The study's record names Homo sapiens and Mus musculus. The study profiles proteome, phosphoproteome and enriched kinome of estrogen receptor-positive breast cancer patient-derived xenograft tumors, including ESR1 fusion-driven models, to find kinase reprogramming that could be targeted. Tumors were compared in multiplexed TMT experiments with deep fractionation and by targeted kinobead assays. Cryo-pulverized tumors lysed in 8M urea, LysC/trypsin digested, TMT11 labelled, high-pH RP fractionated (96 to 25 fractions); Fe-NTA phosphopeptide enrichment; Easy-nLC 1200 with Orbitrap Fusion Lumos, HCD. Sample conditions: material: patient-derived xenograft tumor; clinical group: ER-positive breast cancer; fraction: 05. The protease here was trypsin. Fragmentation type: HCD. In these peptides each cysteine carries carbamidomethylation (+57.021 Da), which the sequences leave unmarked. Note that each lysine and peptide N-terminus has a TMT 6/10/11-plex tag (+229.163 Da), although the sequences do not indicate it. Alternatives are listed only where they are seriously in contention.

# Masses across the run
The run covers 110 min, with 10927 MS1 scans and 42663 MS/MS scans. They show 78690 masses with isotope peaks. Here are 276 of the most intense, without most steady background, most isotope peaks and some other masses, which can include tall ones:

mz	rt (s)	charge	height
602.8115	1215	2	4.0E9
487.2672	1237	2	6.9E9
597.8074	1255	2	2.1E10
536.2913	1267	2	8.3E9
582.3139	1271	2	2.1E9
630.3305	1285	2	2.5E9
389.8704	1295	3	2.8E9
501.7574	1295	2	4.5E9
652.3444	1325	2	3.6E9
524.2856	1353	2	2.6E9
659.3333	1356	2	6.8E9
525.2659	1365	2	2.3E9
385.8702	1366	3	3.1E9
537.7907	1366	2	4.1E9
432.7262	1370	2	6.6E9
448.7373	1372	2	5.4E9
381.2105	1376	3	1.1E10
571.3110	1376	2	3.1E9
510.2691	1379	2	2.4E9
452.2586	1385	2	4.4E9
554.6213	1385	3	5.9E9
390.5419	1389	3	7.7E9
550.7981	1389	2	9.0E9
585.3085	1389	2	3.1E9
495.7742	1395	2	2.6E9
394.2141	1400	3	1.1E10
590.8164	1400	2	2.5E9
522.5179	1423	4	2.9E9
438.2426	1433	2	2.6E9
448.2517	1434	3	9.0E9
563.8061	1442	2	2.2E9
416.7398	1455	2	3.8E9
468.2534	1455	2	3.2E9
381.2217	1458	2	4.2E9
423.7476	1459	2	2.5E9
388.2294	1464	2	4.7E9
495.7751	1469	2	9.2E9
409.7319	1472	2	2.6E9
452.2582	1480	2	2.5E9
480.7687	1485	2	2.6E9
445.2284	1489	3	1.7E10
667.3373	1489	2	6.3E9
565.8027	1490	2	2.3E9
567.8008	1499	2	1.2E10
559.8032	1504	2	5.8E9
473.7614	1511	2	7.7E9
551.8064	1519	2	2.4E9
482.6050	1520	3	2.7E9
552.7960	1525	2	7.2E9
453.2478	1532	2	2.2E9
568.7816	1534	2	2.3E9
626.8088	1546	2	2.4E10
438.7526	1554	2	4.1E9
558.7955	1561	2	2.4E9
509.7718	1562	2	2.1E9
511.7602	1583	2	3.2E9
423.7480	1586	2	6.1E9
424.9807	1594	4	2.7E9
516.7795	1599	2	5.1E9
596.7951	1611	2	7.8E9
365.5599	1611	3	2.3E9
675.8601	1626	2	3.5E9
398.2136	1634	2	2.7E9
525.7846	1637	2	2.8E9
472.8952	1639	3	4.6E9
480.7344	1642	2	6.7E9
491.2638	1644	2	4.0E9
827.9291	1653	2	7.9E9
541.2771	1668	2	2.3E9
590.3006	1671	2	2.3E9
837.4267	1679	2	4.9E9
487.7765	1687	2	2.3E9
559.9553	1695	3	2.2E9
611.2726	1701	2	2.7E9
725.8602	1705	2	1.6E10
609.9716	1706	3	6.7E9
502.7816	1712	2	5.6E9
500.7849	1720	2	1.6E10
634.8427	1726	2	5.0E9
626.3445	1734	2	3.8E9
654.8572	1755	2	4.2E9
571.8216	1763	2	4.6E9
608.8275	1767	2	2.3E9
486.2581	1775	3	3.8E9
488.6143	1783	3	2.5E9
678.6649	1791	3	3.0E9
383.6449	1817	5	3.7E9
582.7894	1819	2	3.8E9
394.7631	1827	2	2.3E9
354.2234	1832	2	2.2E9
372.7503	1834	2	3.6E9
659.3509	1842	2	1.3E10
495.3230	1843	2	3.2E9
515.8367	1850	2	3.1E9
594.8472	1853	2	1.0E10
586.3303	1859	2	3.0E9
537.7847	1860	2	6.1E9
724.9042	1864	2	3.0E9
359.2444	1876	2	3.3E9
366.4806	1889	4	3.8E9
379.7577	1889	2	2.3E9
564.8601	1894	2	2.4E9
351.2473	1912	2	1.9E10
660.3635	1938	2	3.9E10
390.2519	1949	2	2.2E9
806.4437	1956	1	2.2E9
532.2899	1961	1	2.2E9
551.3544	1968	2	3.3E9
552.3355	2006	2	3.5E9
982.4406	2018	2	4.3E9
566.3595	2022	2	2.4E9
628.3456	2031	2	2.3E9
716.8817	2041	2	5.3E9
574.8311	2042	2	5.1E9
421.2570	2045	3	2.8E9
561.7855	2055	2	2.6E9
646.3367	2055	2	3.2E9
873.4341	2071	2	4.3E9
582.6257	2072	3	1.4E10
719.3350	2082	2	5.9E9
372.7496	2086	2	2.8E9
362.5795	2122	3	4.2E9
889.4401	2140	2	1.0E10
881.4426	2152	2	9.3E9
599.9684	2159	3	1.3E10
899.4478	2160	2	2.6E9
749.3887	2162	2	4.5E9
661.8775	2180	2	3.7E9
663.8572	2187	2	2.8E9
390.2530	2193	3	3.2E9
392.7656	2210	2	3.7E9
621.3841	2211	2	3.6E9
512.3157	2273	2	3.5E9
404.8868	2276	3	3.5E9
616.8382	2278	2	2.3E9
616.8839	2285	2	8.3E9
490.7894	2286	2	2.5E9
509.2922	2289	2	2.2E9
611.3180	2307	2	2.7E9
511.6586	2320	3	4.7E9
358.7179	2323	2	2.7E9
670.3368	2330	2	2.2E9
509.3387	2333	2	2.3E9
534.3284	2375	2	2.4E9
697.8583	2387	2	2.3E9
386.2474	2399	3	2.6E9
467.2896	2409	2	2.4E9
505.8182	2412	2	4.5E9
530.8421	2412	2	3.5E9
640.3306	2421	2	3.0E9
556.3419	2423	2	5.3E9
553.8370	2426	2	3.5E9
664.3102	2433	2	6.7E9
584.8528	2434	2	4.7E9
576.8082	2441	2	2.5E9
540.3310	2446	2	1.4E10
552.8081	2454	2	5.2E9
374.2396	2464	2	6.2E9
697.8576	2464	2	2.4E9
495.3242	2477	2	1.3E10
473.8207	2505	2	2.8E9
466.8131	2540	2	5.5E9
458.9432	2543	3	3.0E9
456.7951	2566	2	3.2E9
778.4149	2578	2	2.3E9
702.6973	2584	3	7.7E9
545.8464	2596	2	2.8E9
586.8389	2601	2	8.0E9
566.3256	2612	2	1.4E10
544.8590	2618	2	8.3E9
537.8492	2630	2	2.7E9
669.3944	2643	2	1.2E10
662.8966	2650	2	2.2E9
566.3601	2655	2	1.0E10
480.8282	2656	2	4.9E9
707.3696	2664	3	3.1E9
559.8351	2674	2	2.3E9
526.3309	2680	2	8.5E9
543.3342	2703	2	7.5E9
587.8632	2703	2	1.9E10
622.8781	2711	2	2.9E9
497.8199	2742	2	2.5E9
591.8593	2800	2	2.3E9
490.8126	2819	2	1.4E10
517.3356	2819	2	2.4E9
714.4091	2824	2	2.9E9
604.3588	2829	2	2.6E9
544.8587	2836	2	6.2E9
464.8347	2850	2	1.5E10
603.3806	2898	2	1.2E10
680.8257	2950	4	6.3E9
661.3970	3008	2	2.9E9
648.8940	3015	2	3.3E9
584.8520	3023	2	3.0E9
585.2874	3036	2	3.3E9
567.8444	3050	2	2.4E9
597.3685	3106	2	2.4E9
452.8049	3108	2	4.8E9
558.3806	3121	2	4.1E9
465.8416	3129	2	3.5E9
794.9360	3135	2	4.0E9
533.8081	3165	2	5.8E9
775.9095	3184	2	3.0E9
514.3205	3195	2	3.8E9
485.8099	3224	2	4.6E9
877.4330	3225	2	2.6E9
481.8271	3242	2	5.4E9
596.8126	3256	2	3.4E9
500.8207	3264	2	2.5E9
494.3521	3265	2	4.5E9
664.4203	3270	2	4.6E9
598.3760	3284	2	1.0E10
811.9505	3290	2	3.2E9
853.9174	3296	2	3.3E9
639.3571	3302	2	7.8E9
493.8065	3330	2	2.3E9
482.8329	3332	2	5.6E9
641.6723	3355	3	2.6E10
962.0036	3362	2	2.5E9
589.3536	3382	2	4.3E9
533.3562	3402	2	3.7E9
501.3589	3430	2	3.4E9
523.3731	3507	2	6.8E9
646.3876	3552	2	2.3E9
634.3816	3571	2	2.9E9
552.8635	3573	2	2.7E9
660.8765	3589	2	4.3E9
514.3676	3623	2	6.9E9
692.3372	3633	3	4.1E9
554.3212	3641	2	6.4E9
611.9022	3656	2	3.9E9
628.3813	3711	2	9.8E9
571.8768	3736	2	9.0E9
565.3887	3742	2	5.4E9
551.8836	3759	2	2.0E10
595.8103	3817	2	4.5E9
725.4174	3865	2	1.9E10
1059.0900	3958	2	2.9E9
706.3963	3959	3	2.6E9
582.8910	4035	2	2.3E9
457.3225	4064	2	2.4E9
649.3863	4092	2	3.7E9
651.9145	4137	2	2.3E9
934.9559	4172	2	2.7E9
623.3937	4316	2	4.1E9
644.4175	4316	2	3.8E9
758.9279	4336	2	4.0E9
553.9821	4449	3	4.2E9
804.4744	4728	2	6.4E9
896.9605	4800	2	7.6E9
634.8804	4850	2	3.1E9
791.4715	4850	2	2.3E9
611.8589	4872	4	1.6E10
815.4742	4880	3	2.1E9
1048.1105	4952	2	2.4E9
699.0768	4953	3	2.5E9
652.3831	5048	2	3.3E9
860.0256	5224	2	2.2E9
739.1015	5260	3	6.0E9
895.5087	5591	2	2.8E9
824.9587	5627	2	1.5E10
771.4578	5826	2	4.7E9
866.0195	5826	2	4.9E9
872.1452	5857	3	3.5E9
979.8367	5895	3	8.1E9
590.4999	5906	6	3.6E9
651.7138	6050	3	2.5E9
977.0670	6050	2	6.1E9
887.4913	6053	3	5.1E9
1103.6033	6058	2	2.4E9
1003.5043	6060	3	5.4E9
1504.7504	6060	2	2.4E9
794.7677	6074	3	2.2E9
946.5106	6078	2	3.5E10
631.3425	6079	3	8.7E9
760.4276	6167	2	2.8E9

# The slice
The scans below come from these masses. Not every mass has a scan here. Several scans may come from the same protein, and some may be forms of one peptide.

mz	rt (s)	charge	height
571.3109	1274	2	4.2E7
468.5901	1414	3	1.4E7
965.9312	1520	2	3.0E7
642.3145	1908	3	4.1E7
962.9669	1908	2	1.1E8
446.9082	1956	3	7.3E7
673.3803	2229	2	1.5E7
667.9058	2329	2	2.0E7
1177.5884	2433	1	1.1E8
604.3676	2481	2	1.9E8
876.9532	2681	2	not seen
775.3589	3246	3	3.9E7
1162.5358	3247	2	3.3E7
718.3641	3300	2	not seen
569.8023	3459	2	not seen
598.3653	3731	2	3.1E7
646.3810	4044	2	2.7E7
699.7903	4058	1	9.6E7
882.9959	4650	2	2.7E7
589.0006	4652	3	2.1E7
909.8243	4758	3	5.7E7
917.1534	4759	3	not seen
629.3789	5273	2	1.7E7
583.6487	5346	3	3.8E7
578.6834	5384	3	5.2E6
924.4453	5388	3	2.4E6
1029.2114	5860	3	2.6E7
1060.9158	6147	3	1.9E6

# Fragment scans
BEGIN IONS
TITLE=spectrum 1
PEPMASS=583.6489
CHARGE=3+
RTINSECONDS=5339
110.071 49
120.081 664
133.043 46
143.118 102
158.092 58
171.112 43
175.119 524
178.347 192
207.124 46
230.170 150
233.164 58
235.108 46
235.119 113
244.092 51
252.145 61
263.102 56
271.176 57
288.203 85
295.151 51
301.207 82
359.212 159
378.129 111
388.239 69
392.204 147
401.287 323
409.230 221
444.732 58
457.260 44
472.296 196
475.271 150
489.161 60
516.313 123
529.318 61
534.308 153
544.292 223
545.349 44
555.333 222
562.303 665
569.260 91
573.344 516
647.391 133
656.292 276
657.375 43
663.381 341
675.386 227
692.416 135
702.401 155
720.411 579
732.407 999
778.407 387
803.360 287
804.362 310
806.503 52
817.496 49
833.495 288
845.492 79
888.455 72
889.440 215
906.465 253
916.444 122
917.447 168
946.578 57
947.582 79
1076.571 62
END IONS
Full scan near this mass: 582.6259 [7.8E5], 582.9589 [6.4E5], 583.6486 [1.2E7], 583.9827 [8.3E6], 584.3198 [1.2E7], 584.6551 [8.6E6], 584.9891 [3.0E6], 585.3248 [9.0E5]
Hits:
  ELTFLLFSCPHR (99%)
Source protein: IgG receptor FcRn large subunit p51 (FCGRT, P55899)
Assigned peaks:
175.119  y1
409.230  y3
569.260  y4
656.292  y5
803.360  y6
916.444  y7
359.212  b1
472.296  b2
573.344  b3
720.411  b4
833.495  b5
946.578  b6
158.092  y1-NH3
295.151  y2-NH3
392.204  y3-NH3
555.333  b3-H2O
702.401  b4-H2O
545.349  a3
692.416  a4
207.124  int PH-CO
235.108  int FS
235.119  int PH
110.071  H immonium
120.081  F immonium
133.043  C(cam) immonium
230.170  intact tag

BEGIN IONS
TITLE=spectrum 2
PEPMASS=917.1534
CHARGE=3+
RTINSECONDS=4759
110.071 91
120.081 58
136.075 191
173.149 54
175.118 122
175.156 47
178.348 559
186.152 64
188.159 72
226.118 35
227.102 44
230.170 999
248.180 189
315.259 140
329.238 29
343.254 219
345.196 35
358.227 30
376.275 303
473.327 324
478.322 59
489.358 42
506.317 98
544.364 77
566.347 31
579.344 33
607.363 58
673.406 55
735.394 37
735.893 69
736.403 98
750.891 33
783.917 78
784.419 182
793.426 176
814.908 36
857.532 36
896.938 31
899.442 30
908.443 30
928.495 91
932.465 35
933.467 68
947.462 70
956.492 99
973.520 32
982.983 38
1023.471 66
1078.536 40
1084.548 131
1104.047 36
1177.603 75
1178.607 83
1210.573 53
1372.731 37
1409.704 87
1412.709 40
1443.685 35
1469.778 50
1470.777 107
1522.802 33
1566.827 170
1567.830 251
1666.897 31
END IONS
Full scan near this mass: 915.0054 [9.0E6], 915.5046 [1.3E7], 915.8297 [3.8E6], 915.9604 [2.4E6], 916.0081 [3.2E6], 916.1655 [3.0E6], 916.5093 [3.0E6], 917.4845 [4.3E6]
Hits: no peptide assigned

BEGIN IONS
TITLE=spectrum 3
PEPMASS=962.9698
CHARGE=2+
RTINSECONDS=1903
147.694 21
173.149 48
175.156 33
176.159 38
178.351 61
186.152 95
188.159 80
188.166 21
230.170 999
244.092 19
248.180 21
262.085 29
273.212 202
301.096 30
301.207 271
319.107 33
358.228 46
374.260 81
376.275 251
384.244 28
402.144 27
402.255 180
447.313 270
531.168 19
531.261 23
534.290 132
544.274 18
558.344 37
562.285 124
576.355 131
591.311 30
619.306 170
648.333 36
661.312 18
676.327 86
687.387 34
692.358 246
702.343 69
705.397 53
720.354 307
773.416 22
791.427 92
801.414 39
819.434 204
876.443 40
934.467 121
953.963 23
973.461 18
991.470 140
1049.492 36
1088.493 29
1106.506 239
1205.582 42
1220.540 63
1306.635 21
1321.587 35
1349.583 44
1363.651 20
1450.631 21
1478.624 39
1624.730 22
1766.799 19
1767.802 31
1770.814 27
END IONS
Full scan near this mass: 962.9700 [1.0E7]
Hits:
  ATCGTVGDDNEEAK (99%)
Source protein: Coilin (COIL, P38432)
Assigned peaks:
376.275  y1
447.313  y2
576.355  y3
705.397  y4
934.467  y6
1049.492  y7
1205.582  y9
1306.635  y10
1363.651  y11
1624.730  y13
301.207  b1
402.255  b2
562.285  b3
619.306  b4
720.354  b5
876.443  b7
991.470  b8
1106.506  b9
1220.540  b10
1349.583  b11
1478.624  b12
558.344  y3-H2O
687.387  y4-H2O
384.244  b2-H2O
544.274  b3-H2O
702.343  b5-H2O
801.414  b6-H2O
973.461  b8-H2O
1088.493  b9-H2O
273.212  a1
374.260  a2
534.290  a3
591.311  a4
692.358  a5
1321.587  a11
1450.631  a12
953.963  parent-H2O++
244.092  int NE
262.085  int TC
301.096  int TCG-H2O
319.107  int TCG
230.170  intact tag

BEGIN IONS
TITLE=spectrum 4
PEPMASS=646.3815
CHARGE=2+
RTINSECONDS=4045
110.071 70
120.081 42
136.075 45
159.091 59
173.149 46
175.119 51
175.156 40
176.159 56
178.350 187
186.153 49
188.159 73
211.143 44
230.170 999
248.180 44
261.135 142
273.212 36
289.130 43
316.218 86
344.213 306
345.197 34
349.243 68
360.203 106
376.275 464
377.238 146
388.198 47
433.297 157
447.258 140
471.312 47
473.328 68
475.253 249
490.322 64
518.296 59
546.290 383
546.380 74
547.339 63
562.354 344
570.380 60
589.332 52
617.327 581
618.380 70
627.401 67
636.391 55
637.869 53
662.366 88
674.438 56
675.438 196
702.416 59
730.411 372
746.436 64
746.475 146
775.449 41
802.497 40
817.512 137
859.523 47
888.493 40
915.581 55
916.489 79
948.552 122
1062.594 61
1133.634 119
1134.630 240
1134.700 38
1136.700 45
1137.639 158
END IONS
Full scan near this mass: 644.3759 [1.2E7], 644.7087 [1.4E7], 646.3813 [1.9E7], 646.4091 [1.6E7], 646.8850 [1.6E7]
Hits:
  NMAALWK (99%)
Source protein: Pyruvate dehydrogenase E1 component subunit alpha, somatic form, mitochondrial (PDHA1, P08559) (or a close relative)
Assigned peaks:
376.275  y1
562.354  y2
675.438  y3
746.475  y4
817.512  y5
948.552  y6
344.213  b1
475.253  b2
546.290  b3
617.327  b4
730.411  b5
916.489  b6
316.218  a1
447.258  a2
518.296  a3
589.332  a4
702.416  a5
888.493  a6
637.869  parent-NH3++
159.091  W immonium
230.170  intact tag

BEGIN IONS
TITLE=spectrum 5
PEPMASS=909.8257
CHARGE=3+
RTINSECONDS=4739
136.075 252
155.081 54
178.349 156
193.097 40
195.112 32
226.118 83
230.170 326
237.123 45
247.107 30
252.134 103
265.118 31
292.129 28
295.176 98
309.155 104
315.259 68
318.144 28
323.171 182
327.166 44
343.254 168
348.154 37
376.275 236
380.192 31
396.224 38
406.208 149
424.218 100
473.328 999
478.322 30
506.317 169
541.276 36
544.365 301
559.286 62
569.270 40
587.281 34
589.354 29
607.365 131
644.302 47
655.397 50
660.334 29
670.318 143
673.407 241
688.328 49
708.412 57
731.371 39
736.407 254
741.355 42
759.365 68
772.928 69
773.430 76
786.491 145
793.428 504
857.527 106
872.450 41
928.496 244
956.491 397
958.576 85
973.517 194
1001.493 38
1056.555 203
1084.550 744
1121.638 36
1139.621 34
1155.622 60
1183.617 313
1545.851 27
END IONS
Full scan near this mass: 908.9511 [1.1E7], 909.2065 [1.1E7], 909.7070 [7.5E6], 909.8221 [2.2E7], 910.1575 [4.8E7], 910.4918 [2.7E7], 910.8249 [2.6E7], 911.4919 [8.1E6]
Hits:
  LYTEGYQVPPGATYTAIEAPK (99%)
Source protein: NADH dehydrogenase [ubiquinone] iron-sulfur protein 2, mitochondrial (NDUFS2, O75306)
Assigned peaks:
376.275  y1
473.328  y2
544.365  y3
673.407  y4
786.491  y5
857.527  y6
958.576  y7
1121.638  y8
772.928  y13++
343.254  b1
506.317  b2
607.365  b3
736.407  b4
793.428  b5
956.491  b6
1084.550  b7
1183.617  b8
655.397  y4-H2O
589.354  b3-H2O
315.259  a1
478.322  a2
708.412  a4
928.496  a6
1056.555  a7
1155.622  a8
155.081  int PG
195.112  int PP
226.118  int PGA
237.123  int YT-CO
247.107  int YT-H2O
252.134  int PPG
265.118  int YT
292.129  int YQ
323.171  int PPGA
327.166  int PGAT
424.218  int PPGAT
587.281  int PPGATY
136.075  Y immonium
230.170  intact tag
773.430  y13++ 13C

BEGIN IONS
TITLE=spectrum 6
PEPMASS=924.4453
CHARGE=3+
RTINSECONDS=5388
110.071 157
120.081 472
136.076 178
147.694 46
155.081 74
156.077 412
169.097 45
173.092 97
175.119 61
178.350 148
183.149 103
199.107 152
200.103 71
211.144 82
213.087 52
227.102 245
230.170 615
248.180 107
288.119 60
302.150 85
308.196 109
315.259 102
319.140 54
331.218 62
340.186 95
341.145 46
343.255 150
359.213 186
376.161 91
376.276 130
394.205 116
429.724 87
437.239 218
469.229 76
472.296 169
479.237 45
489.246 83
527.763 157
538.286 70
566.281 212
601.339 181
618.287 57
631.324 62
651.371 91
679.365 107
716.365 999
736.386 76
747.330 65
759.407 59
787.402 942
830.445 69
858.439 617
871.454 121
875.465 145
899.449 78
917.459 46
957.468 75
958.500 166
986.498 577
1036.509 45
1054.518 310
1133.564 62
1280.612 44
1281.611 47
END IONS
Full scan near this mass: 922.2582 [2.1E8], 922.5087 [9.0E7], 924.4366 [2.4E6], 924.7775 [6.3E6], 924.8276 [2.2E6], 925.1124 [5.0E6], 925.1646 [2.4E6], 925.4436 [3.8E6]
Hits:
  EIEDAAQFATADPEPPLEELGYH (99%)
Source protein: Pyruvate dehydrogenase E1 component subunit alpha, somatic form, mitochondrial (PDHA1, P08559)
Assigned peaks:
156.077  y1
319.140  y2
376.161  y3
489.246  y4
618.287  y5
747.330  y6
957.468  y8
479.237  y8++
1054.518  y9
527.763  y9++
1280.612  y11
359.213  b1
472.296  b2
601.339  b3
716.365  b4
787.402  b5
858.439  b6
986.498  b7
1133.564  b8
1036.509  y9-H2O
331.218  a1
759.407  a5
830.445  a6
958.500  a7
155.081  int AT-H2O
173.092  int AT
183.149  int PL-CO
199.107  int PE-CO
200.103  int AQ
211.144  int PL
213.087  int DP
227.102  int PE
288.119  int TAD
308.196  int PPL
340.186  int PLE
437.239  int EPPL
469.229  int PLEE
566.281  int PPLEE
679.365  int PPLEEL
110.071  H immonium
120.081  F immonium
136.076  Y immonium
230.170  intact tag
1281.611  y11 13C

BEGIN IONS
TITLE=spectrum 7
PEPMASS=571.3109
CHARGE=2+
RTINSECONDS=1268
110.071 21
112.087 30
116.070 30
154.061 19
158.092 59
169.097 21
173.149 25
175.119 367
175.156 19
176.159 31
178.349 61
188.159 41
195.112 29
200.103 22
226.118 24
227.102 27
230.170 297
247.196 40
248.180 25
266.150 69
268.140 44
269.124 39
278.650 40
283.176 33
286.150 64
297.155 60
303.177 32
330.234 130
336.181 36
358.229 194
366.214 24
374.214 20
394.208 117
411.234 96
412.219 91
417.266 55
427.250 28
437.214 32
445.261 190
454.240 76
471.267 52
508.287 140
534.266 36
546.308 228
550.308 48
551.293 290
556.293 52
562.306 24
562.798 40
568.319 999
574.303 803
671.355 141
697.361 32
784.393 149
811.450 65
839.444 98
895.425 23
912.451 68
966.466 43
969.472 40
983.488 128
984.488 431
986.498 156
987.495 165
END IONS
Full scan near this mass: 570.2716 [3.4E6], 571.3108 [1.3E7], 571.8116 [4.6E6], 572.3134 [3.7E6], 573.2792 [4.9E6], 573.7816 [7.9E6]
Hits:
  QSEPPAQR (99%)
Source protein: BAG family molecular chaperone regulator 1 (BAG1, Q99933)
Assigned peaks:
175.119  y1
303.177  y2
374.214  y3
471.267  y4
568.319  y5
697.361  y6
784.393  y7
358.229  b1
445.261  b2
574.303  b3
671.355  b4
839.444  b6
158.092  y1-NH3
286.150  y2-NH3
454.240  y4-NH3
551.293  y5-NH3
427.250  b2-H2O
556.293  b3-H2O
330.234  a1
417.266  a2
546.308  a3
811.450  a6
562.306  parent-H2O++
562.798  parent-NH3++
169.097  int PA
195.112  int PP
200.103  int AQ
227.102  int EP
266.150  int PPA
297.155  int PAQ
394.208  int PPAQ
112.087  R-NH3 immonium
230.170  intact tag

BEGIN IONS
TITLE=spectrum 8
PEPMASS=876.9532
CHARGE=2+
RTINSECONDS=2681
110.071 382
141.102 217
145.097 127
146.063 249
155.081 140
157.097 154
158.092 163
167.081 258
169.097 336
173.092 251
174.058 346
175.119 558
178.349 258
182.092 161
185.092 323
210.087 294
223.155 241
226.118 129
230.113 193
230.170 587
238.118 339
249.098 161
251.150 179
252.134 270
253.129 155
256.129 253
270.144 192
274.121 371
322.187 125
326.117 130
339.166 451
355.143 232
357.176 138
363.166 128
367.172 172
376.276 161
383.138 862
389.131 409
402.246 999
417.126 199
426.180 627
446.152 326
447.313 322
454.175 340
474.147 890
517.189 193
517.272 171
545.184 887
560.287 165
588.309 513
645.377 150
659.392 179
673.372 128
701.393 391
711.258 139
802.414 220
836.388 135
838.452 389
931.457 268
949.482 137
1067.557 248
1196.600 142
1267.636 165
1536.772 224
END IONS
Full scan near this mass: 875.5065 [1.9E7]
Hits:
  GESGLEEYPDAK (90%)
Source protein: Uncharacterized protein KIAA0232 (KIAA0232, Q92628)
Assigned peaks:
376.276  y1
447.313  y2
659.392  y4
560.287  b4
673.372  b5
802.414  b6
931.457  b7
588.309  y8-H2O++
645.377  a5
230.170  intact tag

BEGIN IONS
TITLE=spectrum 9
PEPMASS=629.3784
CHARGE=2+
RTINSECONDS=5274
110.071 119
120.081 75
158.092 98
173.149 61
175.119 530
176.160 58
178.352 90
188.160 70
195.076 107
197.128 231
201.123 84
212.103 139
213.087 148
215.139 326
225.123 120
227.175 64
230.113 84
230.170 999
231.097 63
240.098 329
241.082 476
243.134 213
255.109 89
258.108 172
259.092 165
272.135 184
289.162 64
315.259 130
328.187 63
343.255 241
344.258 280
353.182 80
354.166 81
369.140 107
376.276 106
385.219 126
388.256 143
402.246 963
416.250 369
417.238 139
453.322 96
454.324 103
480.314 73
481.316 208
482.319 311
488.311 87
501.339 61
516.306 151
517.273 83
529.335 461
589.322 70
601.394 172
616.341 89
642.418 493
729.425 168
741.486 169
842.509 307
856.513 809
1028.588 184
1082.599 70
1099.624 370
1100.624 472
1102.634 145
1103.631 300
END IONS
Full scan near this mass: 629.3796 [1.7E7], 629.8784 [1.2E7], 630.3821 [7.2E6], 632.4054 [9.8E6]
Hits:
  WLLVDLNR (99%)
Source protein: Coilin (COIL, P38432)
Assigned peaks:
175.119  y1
289.162  y2
402.246  y3
517.273  y4
616.341  y5
729.425  y6
842.509  y7
416.250  b1
529.335  b2
642.418  b3
741.486  b4
856.513  b5
158.092  y1-NH3
272.135  y2-NH3
385.219  y3-NH3
388.256  a1
501.339  a2
328.187  int LVD
230.170  intact tag

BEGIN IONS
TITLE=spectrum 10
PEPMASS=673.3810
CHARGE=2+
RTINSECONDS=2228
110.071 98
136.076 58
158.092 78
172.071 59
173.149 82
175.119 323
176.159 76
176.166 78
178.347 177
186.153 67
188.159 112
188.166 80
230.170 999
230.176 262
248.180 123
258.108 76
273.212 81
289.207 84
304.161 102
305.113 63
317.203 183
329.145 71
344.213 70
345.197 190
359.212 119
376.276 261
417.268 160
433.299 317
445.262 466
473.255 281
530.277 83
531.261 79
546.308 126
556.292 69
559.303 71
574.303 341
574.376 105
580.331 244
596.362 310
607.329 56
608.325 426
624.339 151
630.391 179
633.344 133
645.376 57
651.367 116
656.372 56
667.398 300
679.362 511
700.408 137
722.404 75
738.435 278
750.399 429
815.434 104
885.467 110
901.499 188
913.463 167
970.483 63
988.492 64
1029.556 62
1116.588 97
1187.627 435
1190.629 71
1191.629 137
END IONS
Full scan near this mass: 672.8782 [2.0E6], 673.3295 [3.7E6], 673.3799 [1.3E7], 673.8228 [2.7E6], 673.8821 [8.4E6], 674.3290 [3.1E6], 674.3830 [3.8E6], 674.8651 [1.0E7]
Hits:
  SQYAAYGK (99%)
Source protein: Vitamin D-binding protein (Gc, P21614, Mus musculus)
Assigned peaks:
376.276  y1
433.299  y2
596.362  y3
667.398  y4
738.435  y5
901.499  y6
1029.556  y7
317.203  b1
445.262  b2
608.325  b3
679.362  b4
750.399  b5
913.463  b6
970.483  b7
289.207  a1
417.268  a2
580.331  a3
651.367  a4
722.404  a5
885.467  a6
136.076  Y immonium
230.170  intact tag

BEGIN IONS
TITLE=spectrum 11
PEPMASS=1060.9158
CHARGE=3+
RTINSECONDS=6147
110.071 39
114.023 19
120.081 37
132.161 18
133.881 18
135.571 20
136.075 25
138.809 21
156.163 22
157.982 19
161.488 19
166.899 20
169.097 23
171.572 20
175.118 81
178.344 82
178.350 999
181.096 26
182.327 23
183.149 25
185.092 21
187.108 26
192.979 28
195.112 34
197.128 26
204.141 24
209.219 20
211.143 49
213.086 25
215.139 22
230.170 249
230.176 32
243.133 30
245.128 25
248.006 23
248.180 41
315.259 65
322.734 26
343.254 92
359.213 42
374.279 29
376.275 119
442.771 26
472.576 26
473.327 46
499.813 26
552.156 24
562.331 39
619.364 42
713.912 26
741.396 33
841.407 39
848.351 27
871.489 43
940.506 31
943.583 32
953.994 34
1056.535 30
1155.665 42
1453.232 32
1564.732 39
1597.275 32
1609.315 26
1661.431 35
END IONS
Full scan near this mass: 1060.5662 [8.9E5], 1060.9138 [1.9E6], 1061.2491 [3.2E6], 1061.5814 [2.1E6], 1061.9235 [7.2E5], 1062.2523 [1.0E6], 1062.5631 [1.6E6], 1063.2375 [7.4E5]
Hits: unknown

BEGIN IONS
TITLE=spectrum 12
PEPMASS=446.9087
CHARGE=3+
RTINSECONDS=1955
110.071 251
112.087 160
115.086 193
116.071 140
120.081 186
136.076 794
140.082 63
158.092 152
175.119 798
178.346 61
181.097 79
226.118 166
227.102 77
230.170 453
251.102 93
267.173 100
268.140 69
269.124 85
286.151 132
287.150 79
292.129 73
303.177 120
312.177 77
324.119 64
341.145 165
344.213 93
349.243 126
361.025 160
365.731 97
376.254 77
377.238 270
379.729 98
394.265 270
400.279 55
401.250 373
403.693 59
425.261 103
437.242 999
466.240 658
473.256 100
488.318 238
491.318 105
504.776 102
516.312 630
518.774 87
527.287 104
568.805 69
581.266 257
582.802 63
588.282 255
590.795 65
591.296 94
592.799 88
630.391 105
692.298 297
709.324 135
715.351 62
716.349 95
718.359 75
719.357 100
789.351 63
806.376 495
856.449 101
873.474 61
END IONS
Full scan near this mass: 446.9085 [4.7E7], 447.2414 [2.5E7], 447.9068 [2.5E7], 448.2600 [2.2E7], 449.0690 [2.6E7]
Hits:
  FRPQDYQR (99%)
Source protein: Thiamine-triphosphatase (THTPA, Q9BU02)
Assigned peaks:
175.119  y1
303.177  y2
466.240  y3
581.266  y4
709.324  y5
806.376  y6
403.693  y6++
377.238  b1
267.173  b2++
630.391  b3
379.729  b4++
873.474  b5
437.242  b5++
518.774  b6++
582.802  b7++
158.092  y1-NH3
286.151  y2-NH3
692.298  y5-NH3
789.351  y6-NH3
516.312  b2-NH3
856.449  b5-NH3
349.243  a1
226.118  int PQ
292.129  int YQ
341.145  int PQD
112.087  R-NH3 immonium
120.081  F immonium
136.076  Y immonium
230.170  intact tag

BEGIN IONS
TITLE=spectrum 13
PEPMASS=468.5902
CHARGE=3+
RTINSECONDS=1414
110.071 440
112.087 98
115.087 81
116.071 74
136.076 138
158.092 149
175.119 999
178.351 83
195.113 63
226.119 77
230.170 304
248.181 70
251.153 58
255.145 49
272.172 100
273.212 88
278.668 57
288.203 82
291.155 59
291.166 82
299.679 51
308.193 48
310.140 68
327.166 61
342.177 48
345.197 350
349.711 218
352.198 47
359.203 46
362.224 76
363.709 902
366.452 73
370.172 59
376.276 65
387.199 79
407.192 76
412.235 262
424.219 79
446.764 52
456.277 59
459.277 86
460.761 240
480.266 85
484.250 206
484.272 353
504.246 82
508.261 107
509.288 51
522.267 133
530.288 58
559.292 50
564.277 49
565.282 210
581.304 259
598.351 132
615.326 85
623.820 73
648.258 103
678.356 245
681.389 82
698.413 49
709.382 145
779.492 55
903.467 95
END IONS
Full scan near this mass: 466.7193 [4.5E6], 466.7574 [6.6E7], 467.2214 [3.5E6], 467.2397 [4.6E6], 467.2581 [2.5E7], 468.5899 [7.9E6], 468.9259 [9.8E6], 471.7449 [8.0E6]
Hits:
  DRPQPPPPDR (99%)
Source protein: Microtubule-associated serine/threonine-protein kinase 2 (MAST2, Q6P0Q8)
Assigned peaks:
175.119  y1
387.199  y3
484.250  y4
581.304  y5
291.155  y5++
678.356  y6
903.467  y8
530.288  y9++
345.197  b1
251.153  b2++
598.351  b3
299.679  b3++
363.709  b4++
412.235  b5++
460.761  b6++
509.288  b7++
615.326  b9++
158.092  y1-NH3
370.172  y3-NH3
564.277  y5-NH3
484.272  b2-NH3
291.166  b3-NH3++
709.382  b4-NH3
195.113  int PP
226.119  int PQ
310.140  int PPD
407.192  int PPPD
504.246  int PPPPD
112.087  R-NH3 immonium
230.170  intact tag

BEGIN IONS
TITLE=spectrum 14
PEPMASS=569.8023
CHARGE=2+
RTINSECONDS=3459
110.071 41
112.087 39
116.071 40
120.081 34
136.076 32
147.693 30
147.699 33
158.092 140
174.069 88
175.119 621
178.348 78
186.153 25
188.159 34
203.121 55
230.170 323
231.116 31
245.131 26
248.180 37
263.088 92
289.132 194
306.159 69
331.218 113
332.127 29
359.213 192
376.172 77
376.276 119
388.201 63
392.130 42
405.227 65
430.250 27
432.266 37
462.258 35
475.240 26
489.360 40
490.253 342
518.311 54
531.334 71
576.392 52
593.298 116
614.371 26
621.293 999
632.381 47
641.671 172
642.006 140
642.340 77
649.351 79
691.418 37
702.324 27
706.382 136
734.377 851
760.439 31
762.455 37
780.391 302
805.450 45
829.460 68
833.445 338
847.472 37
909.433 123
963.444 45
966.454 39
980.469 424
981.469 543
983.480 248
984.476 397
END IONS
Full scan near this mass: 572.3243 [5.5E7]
Hits:
  EMMIVMR (99%)
Source protein: DNA repair protein RAD50 (RAD50, Q92878)
Assigned peaks:
175.119  y1
306.159  y2
405.227  y3
518.311  y4
649.351  y5
780.391  y6
359.213  b1
490.253  b2
621.293  b3
734.377  b4
833.445  b5
158.092  y1-NH3
289.132  y2-NH3
388.201  y3-NH3
331.218  a1
462.258  a2
593.298  a3
706.382  a4
805.450  a5
203.121  int VM-CO
231.116  int VM
245.131  int MI
263.088  int MM
376.172  int MMI
475.240  int MMIV
112.087  R-NH3 immonium
230.170  intact tag

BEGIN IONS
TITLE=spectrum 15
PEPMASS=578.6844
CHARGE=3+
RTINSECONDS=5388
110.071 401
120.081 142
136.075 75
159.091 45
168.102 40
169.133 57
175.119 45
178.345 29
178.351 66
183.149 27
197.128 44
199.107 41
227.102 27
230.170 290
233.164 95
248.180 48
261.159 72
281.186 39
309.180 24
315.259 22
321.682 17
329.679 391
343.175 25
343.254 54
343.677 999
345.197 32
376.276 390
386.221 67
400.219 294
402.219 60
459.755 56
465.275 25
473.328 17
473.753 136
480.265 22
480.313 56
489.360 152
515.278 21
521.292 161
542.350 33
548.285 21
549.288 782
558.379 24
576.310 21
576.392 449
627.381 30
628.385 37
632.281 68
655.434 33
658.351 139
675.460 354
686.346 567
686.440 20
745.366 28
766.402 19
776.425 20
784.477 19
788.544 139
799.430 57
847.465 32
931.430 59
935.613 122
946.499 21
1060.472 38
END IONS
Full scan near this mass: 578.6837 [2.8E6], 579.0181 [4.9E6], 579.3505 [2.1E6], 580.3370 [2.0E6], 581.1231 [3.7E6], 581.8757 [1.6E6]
Hits:
  DGFHIFIVSIK (99%)
Source protein: Transmembrane protein 87B (TMEM87B, Q96K49)
Assigned peaks:
376.276  y1
489.360  y2
576.392  y3
675.460  y4
788.544  y5
935.613  y6
345.197  b1
402.219  b2
549.288  b3
686.346  b4
343.677  b4++
799.430  b5
400.219  b5++
946.499  b6
473.753  b6++
558.379  y3-H2O
521.292  a3
658.351  a4
233.164  int IF-CO
261.159  int IF
110.071  H immonium
120.081  F immonium
230.170  intact tag

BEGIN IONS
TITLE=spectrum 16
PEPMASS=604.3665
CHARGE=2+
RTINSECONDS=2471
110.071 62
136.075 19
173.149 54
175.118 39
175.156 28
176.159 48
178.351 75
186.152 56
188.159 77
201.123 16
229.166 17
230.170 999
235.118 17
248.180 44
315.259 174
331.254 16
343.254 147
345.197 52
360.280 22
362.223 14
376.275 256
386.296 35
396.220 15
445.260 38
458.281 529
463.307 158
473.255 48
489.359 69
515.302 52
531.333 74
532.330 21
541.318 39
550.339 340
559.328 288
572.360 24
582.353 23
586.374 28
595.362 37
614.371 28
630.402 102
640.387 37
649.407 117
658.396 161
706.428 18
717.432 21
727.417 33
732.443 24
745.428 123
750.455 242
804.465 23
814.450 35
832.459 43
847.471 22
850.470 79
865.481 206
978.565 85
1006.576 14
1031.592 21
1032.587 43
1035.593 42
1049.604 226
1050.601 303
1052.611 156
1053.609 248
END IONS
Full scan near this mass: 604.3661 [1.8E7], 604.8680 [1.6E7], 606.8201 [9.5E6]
Hits:
  LDTVSSK (99%)
Source protein: DNA repair protein RAD50 (RAD50, Q92878)
Assigned peaks:
376.275  y1
463.307  y2
550.339  y3
649.407  y4
750.455  y5
865.481  y6
343.254  b1
458.281  b2
559.328  b3
658.396  b4
745.428  b5
832.459  b6
532.330  y3-H2O
732.443  y5-H2O
847.471  y6-H2O
541.318  b3-H2O
640.387  b4-H2O
727.417  b5-H2O
814.450  b6-H2O
315.259  a1
531.333  a3
630.402  a4
717.432  a5
804.465  a6
595.362  parent-H2O++
201.123  int TV
230.170  intact tag

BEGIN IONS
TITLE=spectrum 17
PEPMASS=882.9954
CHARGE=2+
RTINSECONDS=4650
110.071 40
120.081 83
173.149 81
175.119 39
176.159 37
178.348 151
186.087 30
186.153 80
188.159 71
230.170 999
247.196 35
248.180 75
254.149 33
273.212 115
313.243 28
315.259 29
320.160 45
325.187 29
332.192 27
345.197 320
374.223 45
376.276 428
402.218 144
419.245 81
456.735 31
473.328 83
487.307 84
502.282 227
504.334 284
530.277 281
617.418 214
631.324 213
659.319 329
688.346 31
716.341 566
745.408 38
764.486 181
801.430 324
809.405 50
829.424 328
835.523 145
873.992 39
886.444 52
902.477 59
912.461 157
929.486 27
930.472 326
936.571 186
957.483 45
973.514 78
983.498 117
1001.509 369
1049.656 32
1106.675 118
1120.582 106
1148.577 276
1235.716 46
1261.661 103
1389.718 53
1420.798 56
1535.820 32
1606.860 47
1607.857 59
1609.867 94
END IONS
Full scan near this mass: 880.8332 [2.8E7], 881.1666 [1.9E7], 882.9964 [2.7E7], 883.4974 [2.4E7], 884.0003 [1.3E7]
Hits:
  DGQEGITAFLQK (99%)
Source protein: Enoyl-CoA hydratase domain-containing protein 3, mitochondrial (ECHDC3, Q96DC8)
Assigned peaks:
376.276  y1
504.334  y2
617.418  y3
764.486  y4
835.523  y5
936.571  y6
1049.656  y7
1106.675  y8
1235.716  y9
1420.798  y11
345.197  b1
402.218  b2
530.277  b3
659.319  b4
716.341  b5
829.424  b6
930.472  b7
1001.509  b8
1148.577  b9
1261.661  b10
1389.718  b11
487.307  y2-NH3
912.461  b7-H2O
983.498  b8-H2O
374.223  a2
502.282  a3
631.324  a4
688.346  a5
801.430  a6
902.477  a7
973.514  a8
1120.582  a9
873.992  parent-H2O++
186.087  int GQ
320.160  int TAF
120.081  F immonium
230.170  intact tag

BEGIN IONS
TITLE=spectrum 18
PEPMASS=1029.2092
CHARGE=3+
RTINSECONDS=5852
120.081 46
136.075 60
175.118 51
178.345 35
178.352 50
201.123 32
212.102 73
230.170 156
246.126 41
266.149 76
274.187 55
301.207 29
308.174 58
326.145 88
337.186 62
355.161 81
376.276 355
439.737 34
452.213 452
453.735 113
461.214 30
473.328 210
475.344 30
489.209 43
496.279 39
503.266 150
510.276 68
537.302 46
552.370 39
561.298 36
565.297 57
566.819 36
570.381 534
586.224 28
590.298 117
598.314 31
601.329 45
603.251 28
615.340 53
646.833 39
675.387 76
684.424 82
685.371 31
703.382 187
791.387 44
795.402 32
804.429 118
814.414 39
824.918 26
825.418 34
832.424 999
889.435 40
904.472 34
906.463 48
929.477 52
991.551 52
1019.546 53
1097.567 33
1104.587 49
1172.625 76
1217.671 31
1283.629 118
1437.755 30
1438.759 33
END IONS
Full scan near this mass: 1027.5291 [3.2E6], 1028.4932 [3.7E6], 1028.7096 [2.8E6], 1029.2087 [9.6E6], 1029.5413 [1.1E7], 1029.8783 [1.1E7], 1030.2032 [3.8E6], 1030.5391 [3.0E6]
Hits:
  ASDSLEPPAADLFTGVLPNNYNPPK (99%)
Source protein: Lysosomal alpha-mannosidase (Man2b1, O09159, Mus musculus)
Assigned peaks:
376.276  y1
473.328  y2
570.381  y3
684.424  y4
1172.625  y8
301.207  b1
503.266  b3
590.298  b4
703.382  b5
832.424  b6
929.477  b7
1097.567  b9
1283.629  b11
552.370  y3-H2O
685.371  b5-H2O
814.414  b6-H2O
675.387  a5
804.429  a6
201.123  int SL
212.102  int PN
266.149  int PPA
326.145  int PNN
337.186  int PPAA
355.161  int PAAD
452.213  int PPAAD
489.209  int PNNY
565.297  int PPAADL
603.251  int PNNYN
120.081  F immonium
136.075  Y immonium
230.170  intact tag

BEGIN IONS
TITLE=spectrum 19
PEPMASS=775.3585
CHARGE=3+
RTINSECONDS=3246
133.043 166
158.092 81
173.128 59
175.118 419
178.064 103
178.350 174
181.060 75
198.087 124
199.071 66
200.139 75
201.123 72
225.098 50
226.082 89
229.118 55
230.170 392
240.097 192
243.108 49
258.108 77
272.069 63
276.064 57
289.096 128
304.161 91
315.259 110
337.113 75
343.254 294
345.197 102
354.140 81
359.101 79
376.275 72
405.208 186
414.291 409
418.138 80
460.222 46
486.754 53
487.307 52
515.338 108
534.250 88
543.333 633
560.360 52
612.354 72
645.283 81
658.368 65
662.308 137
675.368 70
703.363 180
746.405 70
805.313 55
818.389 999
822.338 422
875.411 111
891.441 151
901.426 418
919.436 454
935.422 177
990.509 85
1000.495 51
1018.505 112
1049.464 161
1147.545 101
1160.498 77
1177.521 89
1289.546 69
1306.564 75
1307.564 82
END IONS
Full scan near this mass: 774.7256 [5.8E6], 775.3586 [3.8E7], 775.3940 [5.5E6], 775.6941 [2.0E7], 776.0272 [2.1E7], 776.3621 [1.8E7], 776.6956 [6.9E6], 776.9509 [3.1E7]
Hits:
  LAECDTVEQNICQETER (99%)
Source protein: BAG family molecular chaperone regulator 1 (BAG1, Q99933)
Assigned peaks:
175.118  y1
304.161  y2
405.208  y3
534.250  y4
662.308  y5
822.338  y6
935.422  y7
1049.464  y8
1177.521  y9
1306.564  y10
343.254  b1
414.291  b2
543.333  b3
703.363  b4
818.389  b5
919.436  b6
1018.505  b7
1147.545  b8
158.092  y1-NH3
645.283  y5-NH3
805.313  y6-NH3
1160.498  y9-NH3
1289.546  y10-NH3
901.426  b6-H2O
1000.495  b7-H2O
315.259  a1
515.338  a3
675.368  a4
891.441  a6
990.509  a7
173.128  int TV-CO
201.123  int TV
229.118  int VE
240.097  int EQ-H2O
243.108  int QN
258.108  int EQ
276.064  int CD
289.096  int CQ
418.138  int CQE
133.043  C(cam) immonium
230.170  intact tag
1307.564  y10 13C

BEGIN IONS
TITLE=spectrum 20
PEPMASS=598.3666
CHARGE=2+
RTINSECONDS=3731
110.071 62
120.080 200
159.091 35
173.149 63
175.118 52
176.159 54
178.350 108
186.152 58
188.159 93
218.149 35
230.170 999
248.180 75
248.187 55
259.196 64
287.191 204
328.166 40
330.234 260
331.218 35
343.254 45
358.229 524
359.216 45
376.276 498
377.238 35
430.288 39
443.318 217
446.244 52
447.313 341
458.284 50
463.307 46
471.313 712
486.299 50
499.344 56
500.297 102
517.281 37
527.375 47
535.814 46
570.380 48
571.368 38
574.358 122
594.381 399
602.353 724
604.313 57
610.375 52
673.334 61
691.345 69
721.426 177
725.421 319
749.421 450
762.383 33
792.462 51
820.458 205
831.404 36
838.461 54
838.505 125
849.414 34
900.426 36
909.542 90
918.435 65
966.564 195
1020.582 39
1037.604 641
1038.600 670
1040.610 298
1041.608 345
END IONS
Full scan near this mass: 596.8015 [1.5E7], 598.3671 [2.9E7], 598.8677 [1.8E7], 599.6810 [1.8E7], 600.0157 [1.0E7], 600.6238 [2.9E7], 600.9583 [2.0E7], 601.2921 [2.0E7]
Hits:
  GALMFAK (99%)
Source protein: Synaptopodin-2 (SYNPO2, Q9UMS6)
Assigned peaks:
376.276  y1
447.313  y2
594.381  y3
725.421  y4
838.505  y5
909.542  y6
287.191  b1
358.229  b2
471.313  b3
602.353  b4
749.421  b5
820.458  b6
430.288  y2-NH3
259.196  a1
330.234  a2
443.318  a3
574.358  a4
721.426  a5
792.462  a6
120.080  F immonium
230.170  intact tag

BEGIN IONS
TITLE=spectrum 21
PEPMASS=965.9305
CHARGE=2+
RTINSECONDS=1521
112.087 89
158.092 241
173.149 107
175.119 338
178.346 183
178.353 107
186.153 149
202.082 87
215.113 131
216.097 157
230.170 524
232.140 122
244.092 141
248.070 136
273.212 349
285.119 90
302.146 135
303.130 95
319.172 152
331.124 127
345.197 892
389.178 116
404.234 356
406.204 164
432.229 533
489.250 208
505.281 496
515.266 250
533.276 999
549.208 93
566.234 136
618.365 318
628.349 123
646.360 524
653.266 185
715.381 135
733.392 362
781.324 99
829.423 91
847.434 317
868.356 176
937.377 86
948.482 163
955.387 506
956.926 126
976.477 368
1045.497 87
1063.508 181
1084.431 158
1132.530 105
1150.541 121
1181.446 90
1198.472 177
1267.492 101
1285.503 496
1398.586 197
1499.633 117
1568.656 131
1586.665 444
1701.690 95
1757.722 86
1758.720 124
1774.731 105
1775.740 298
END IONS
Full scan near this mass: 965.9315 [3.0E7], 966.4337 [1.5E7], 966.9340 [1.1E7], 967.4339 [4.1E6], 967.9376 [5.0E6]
Hits:
  DSTISNESSQSCSSGR (99%)
Source protein: Small G protein signaling modulator 1 (SGSM1, Q2NKQ1)
Assigned peaks:
175.119  y1
232.140  y2
319.172  y3
406.204  y4
566.234  y5
653.266  y6
781.324  y7
868.356  y8
955.387  y9
1084.431  y10
1198.472  y11
1285.503  y12
1398.586  y13
1499.633  y14
1586.665  y15
345.197  b1
432.229  b2
533.276  b3
646.360  b4
733.392  b5
847.434  b6
976.477  b7
1063.508  b8
1150.541  b9
158.092  y1-NH3
215.113  y2-NH3
302.146  y3-NH3
389.178  y4-NH3
549.208  y5-NH3
937.377  y9-H2O
1181.446  y11-NH3
1267.492  y12-H2O
1568.656  y15-H2O
515.266  b3-H2O
628.349  b4-H2O
715.381  b5-H2O
829.423  b6-H2O
1045.497  b8-H2O
1132.530  b9-H2O
404.234  a2
505.281  a3
618.365  a4
948.482  a7
956.926  parent-H2O++
202.082  int SN
216.097  int SQ
244.092  int NE
248.070  int SC
285.119  int SSQ-H2O
303.130  int SSQ
331.124  int SNE
112.087  R-NH3 immonium
230.170  intact tag

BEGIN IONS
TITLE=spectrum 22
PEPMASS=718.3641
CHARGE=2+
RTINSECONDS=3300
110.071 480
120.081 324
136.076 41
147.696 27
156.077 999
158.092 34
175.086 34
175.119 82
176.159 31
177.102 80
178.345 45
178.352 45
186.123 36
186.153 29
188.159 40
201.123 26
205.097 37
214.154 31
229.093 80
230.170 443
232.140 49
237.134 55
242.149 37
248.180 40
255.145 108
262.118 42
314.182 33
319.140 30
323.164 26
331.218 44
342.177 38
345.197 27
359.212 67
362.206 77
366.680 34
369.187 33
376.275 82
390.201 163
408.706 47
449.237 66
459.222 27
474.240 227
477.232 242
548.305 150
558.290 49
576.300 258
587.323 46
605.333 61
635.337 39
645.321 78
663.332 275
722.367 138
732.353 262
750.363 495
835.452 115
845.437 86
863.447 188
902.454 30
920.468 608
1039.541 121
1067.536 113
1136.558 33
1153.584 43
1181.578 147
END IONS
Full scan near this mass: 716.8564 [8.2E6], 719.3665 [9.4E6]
Hits:
  CSVSSLGFNVH (99%)
Source protein: DNA repair protein RAD50 (RAD50, Q92878)
Assigned peaks:
156.077  y1
255.145  y2
369.187  y3
390.201  b1
477.232  b2
576.300  b3
663.332  b4
750.363  b5
863.447  b6
920.468  b7
1067.536  b8
1181.578  b9
237.134  y2-H2O
459.222  b2-H2O
558.290  b3-H2O
645.321  b4-H2O
732.353  b5-H2O
845.437  b6-H2O
902.454  b7-H2O
362.206  a1
449.237  a2
548.305  a3
635.337  a4
722.367  a5
835.452  a6
1039.541  a8
1153.584  a9
177.102  int GF-CO
201.123  int SL
205.097  int GF
262.118  int FN
319.140  int GFN
110.071  H immonium
120.081  F immonium
230.170  intact tag

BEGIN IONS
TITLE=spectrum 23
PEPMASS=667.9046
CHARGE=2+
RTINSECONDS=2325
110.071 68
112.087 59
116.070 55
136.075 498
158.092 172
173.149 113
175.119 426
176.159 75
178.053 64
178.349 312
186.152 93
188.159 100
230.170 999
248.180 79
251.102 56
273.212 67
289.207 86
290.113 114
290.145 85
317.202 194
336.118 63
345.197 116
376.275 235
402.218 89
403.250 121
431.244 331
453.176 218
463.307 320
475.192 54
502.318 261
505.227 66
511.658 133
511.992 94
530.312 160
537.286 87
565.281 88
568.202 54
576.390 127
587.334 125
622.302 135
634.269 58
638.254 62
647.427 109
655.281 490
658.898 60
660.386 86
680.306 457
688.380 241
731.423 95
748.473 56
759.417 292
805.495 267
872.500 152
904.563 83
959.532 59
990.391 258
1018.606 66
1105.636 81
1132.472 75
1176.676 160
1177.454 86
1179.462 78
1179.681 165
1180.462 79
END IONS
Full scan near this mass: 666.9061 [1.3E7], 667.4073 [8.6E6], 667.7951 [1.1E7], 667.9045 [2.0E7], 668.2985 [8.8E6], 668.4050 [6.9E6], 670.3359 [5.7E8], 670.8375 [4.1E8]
Hits:
  SNVGTAISK (99%)
Source protein: Tumor protein D53 (TPD52L1, Q16890)
Assigned peaks:
376.275  y1
463.307  y2
576.390  y3
647.427  y4
748.473  y5
805.495  y6
403.250  y6++
904.563  y7
1018.606  y8
317.202  b1
431.244  b2
530.312  b3
587.334  b4
688.380  b5
759.417  b6
872.500  b7
959.532  b8
289.207  a1
502.318  a3
660.386  a5
731.423  a6
658.898  parent-H2O++
230.170  intact tag

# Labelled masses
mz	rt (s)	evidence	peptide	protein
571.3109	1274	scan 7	QSEPPAQR	BAG1
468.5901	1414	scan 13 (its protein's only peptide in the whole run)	DRPQPPPPDR	MAST2 (rests on one peptide)
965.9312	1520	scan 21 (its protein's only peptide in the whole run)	DSTISNESSQSCSSGR	SGSM1 (rests on one peptide)
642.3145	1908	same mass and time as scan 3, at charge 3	ATCGTVGDDNEEAK	COIL
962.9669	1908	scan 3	ATCGTVGDDNEEAK	COIL
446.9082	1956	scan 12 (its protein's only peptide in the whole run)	FRPQDYQR	THTPA (rests on one peptide)
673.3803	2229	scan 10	SQYAAYGK	Gc
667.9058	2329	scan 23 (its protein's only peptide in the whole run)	SNVGTAISK	TPD52L1 (rests on one peptide)
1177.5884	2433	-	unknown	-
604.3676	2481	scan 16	LDTVSSK	RAD50
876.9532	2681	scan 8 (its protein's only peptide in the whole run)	GESGLEEYPDAK	KIAA0232 (rests on one peptide)
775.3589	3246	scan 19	LAECDTVEQNICQETER	BAG1
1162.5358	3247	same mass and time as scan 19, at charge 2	LAECDTVEQNICQETER	BAG1
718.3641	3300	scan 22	CSVSSLGFNVH	RAD50
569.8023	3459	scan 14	EMMIVMR	RAD50
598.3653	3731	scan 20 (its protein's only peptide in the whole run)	GALMFAK	SYNPO2 (rests on one peptide)
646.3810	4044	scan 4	NMAALWK	PDHA1 (or a close relative)
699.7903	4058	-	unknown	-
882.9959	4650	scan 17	DGQEGITAFLQK	ECHDC3
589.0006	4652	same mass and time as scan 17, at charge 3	DGQEGITAFLQK	ECHDC3
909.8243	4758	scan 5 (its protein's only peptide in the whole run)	LYTEGYQVPPGATYTAIEAPK	NDUFS2 (rests on one peptide)
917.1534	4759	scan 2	unknown	-
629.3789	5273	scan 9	WLLVDLNR	COIL
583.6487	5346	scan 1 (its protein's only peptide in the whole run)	ELTFLLFSCPHR	FCGRT (rests on one peptide)
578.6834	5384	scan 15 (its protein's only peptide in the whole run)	DGFHIFIVSIK	TMEM87B (rests on one peptide)
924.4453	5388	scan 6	EIEDAAQFATADPEPPLEELGYH	PDHA1
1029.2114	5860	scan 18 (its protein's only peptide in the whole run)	ASDSLEPPAADLFTGVLPNNYNPPK	Man2b1 (rests on one peptide)
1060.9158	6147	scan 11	unknown	-

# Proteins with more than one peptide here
- Scans 3 and 9: 2 peptides of Coilin (COIL, P38432). These scans cover residues 27-34 and 168-181 of its 576 residues.
- Scans 4 and 6: 2 peptides of Pyruvate dehydrogenase E1 component subunit alpha, somatic form, mitochondrial (PDHA1, P08559). These scans cover residues 209-215 and 345-367 of its 390 residues. 1 of the peptides could also come from a close relative.
- Scans 7 and 19: 2 peptides of BAG family molecular chaperone regulator 1 (BAG1, Q99933). These scans cover residues 32-39 and 319-335 of its 345 residues.
- Scans 14, 16 and 22: 3 peptides of DNA repair protein RAD50 (RAD50, Q92878). These scans cover residues 839-845, 1106-1112 and 1302-1312 of its 1312 residues.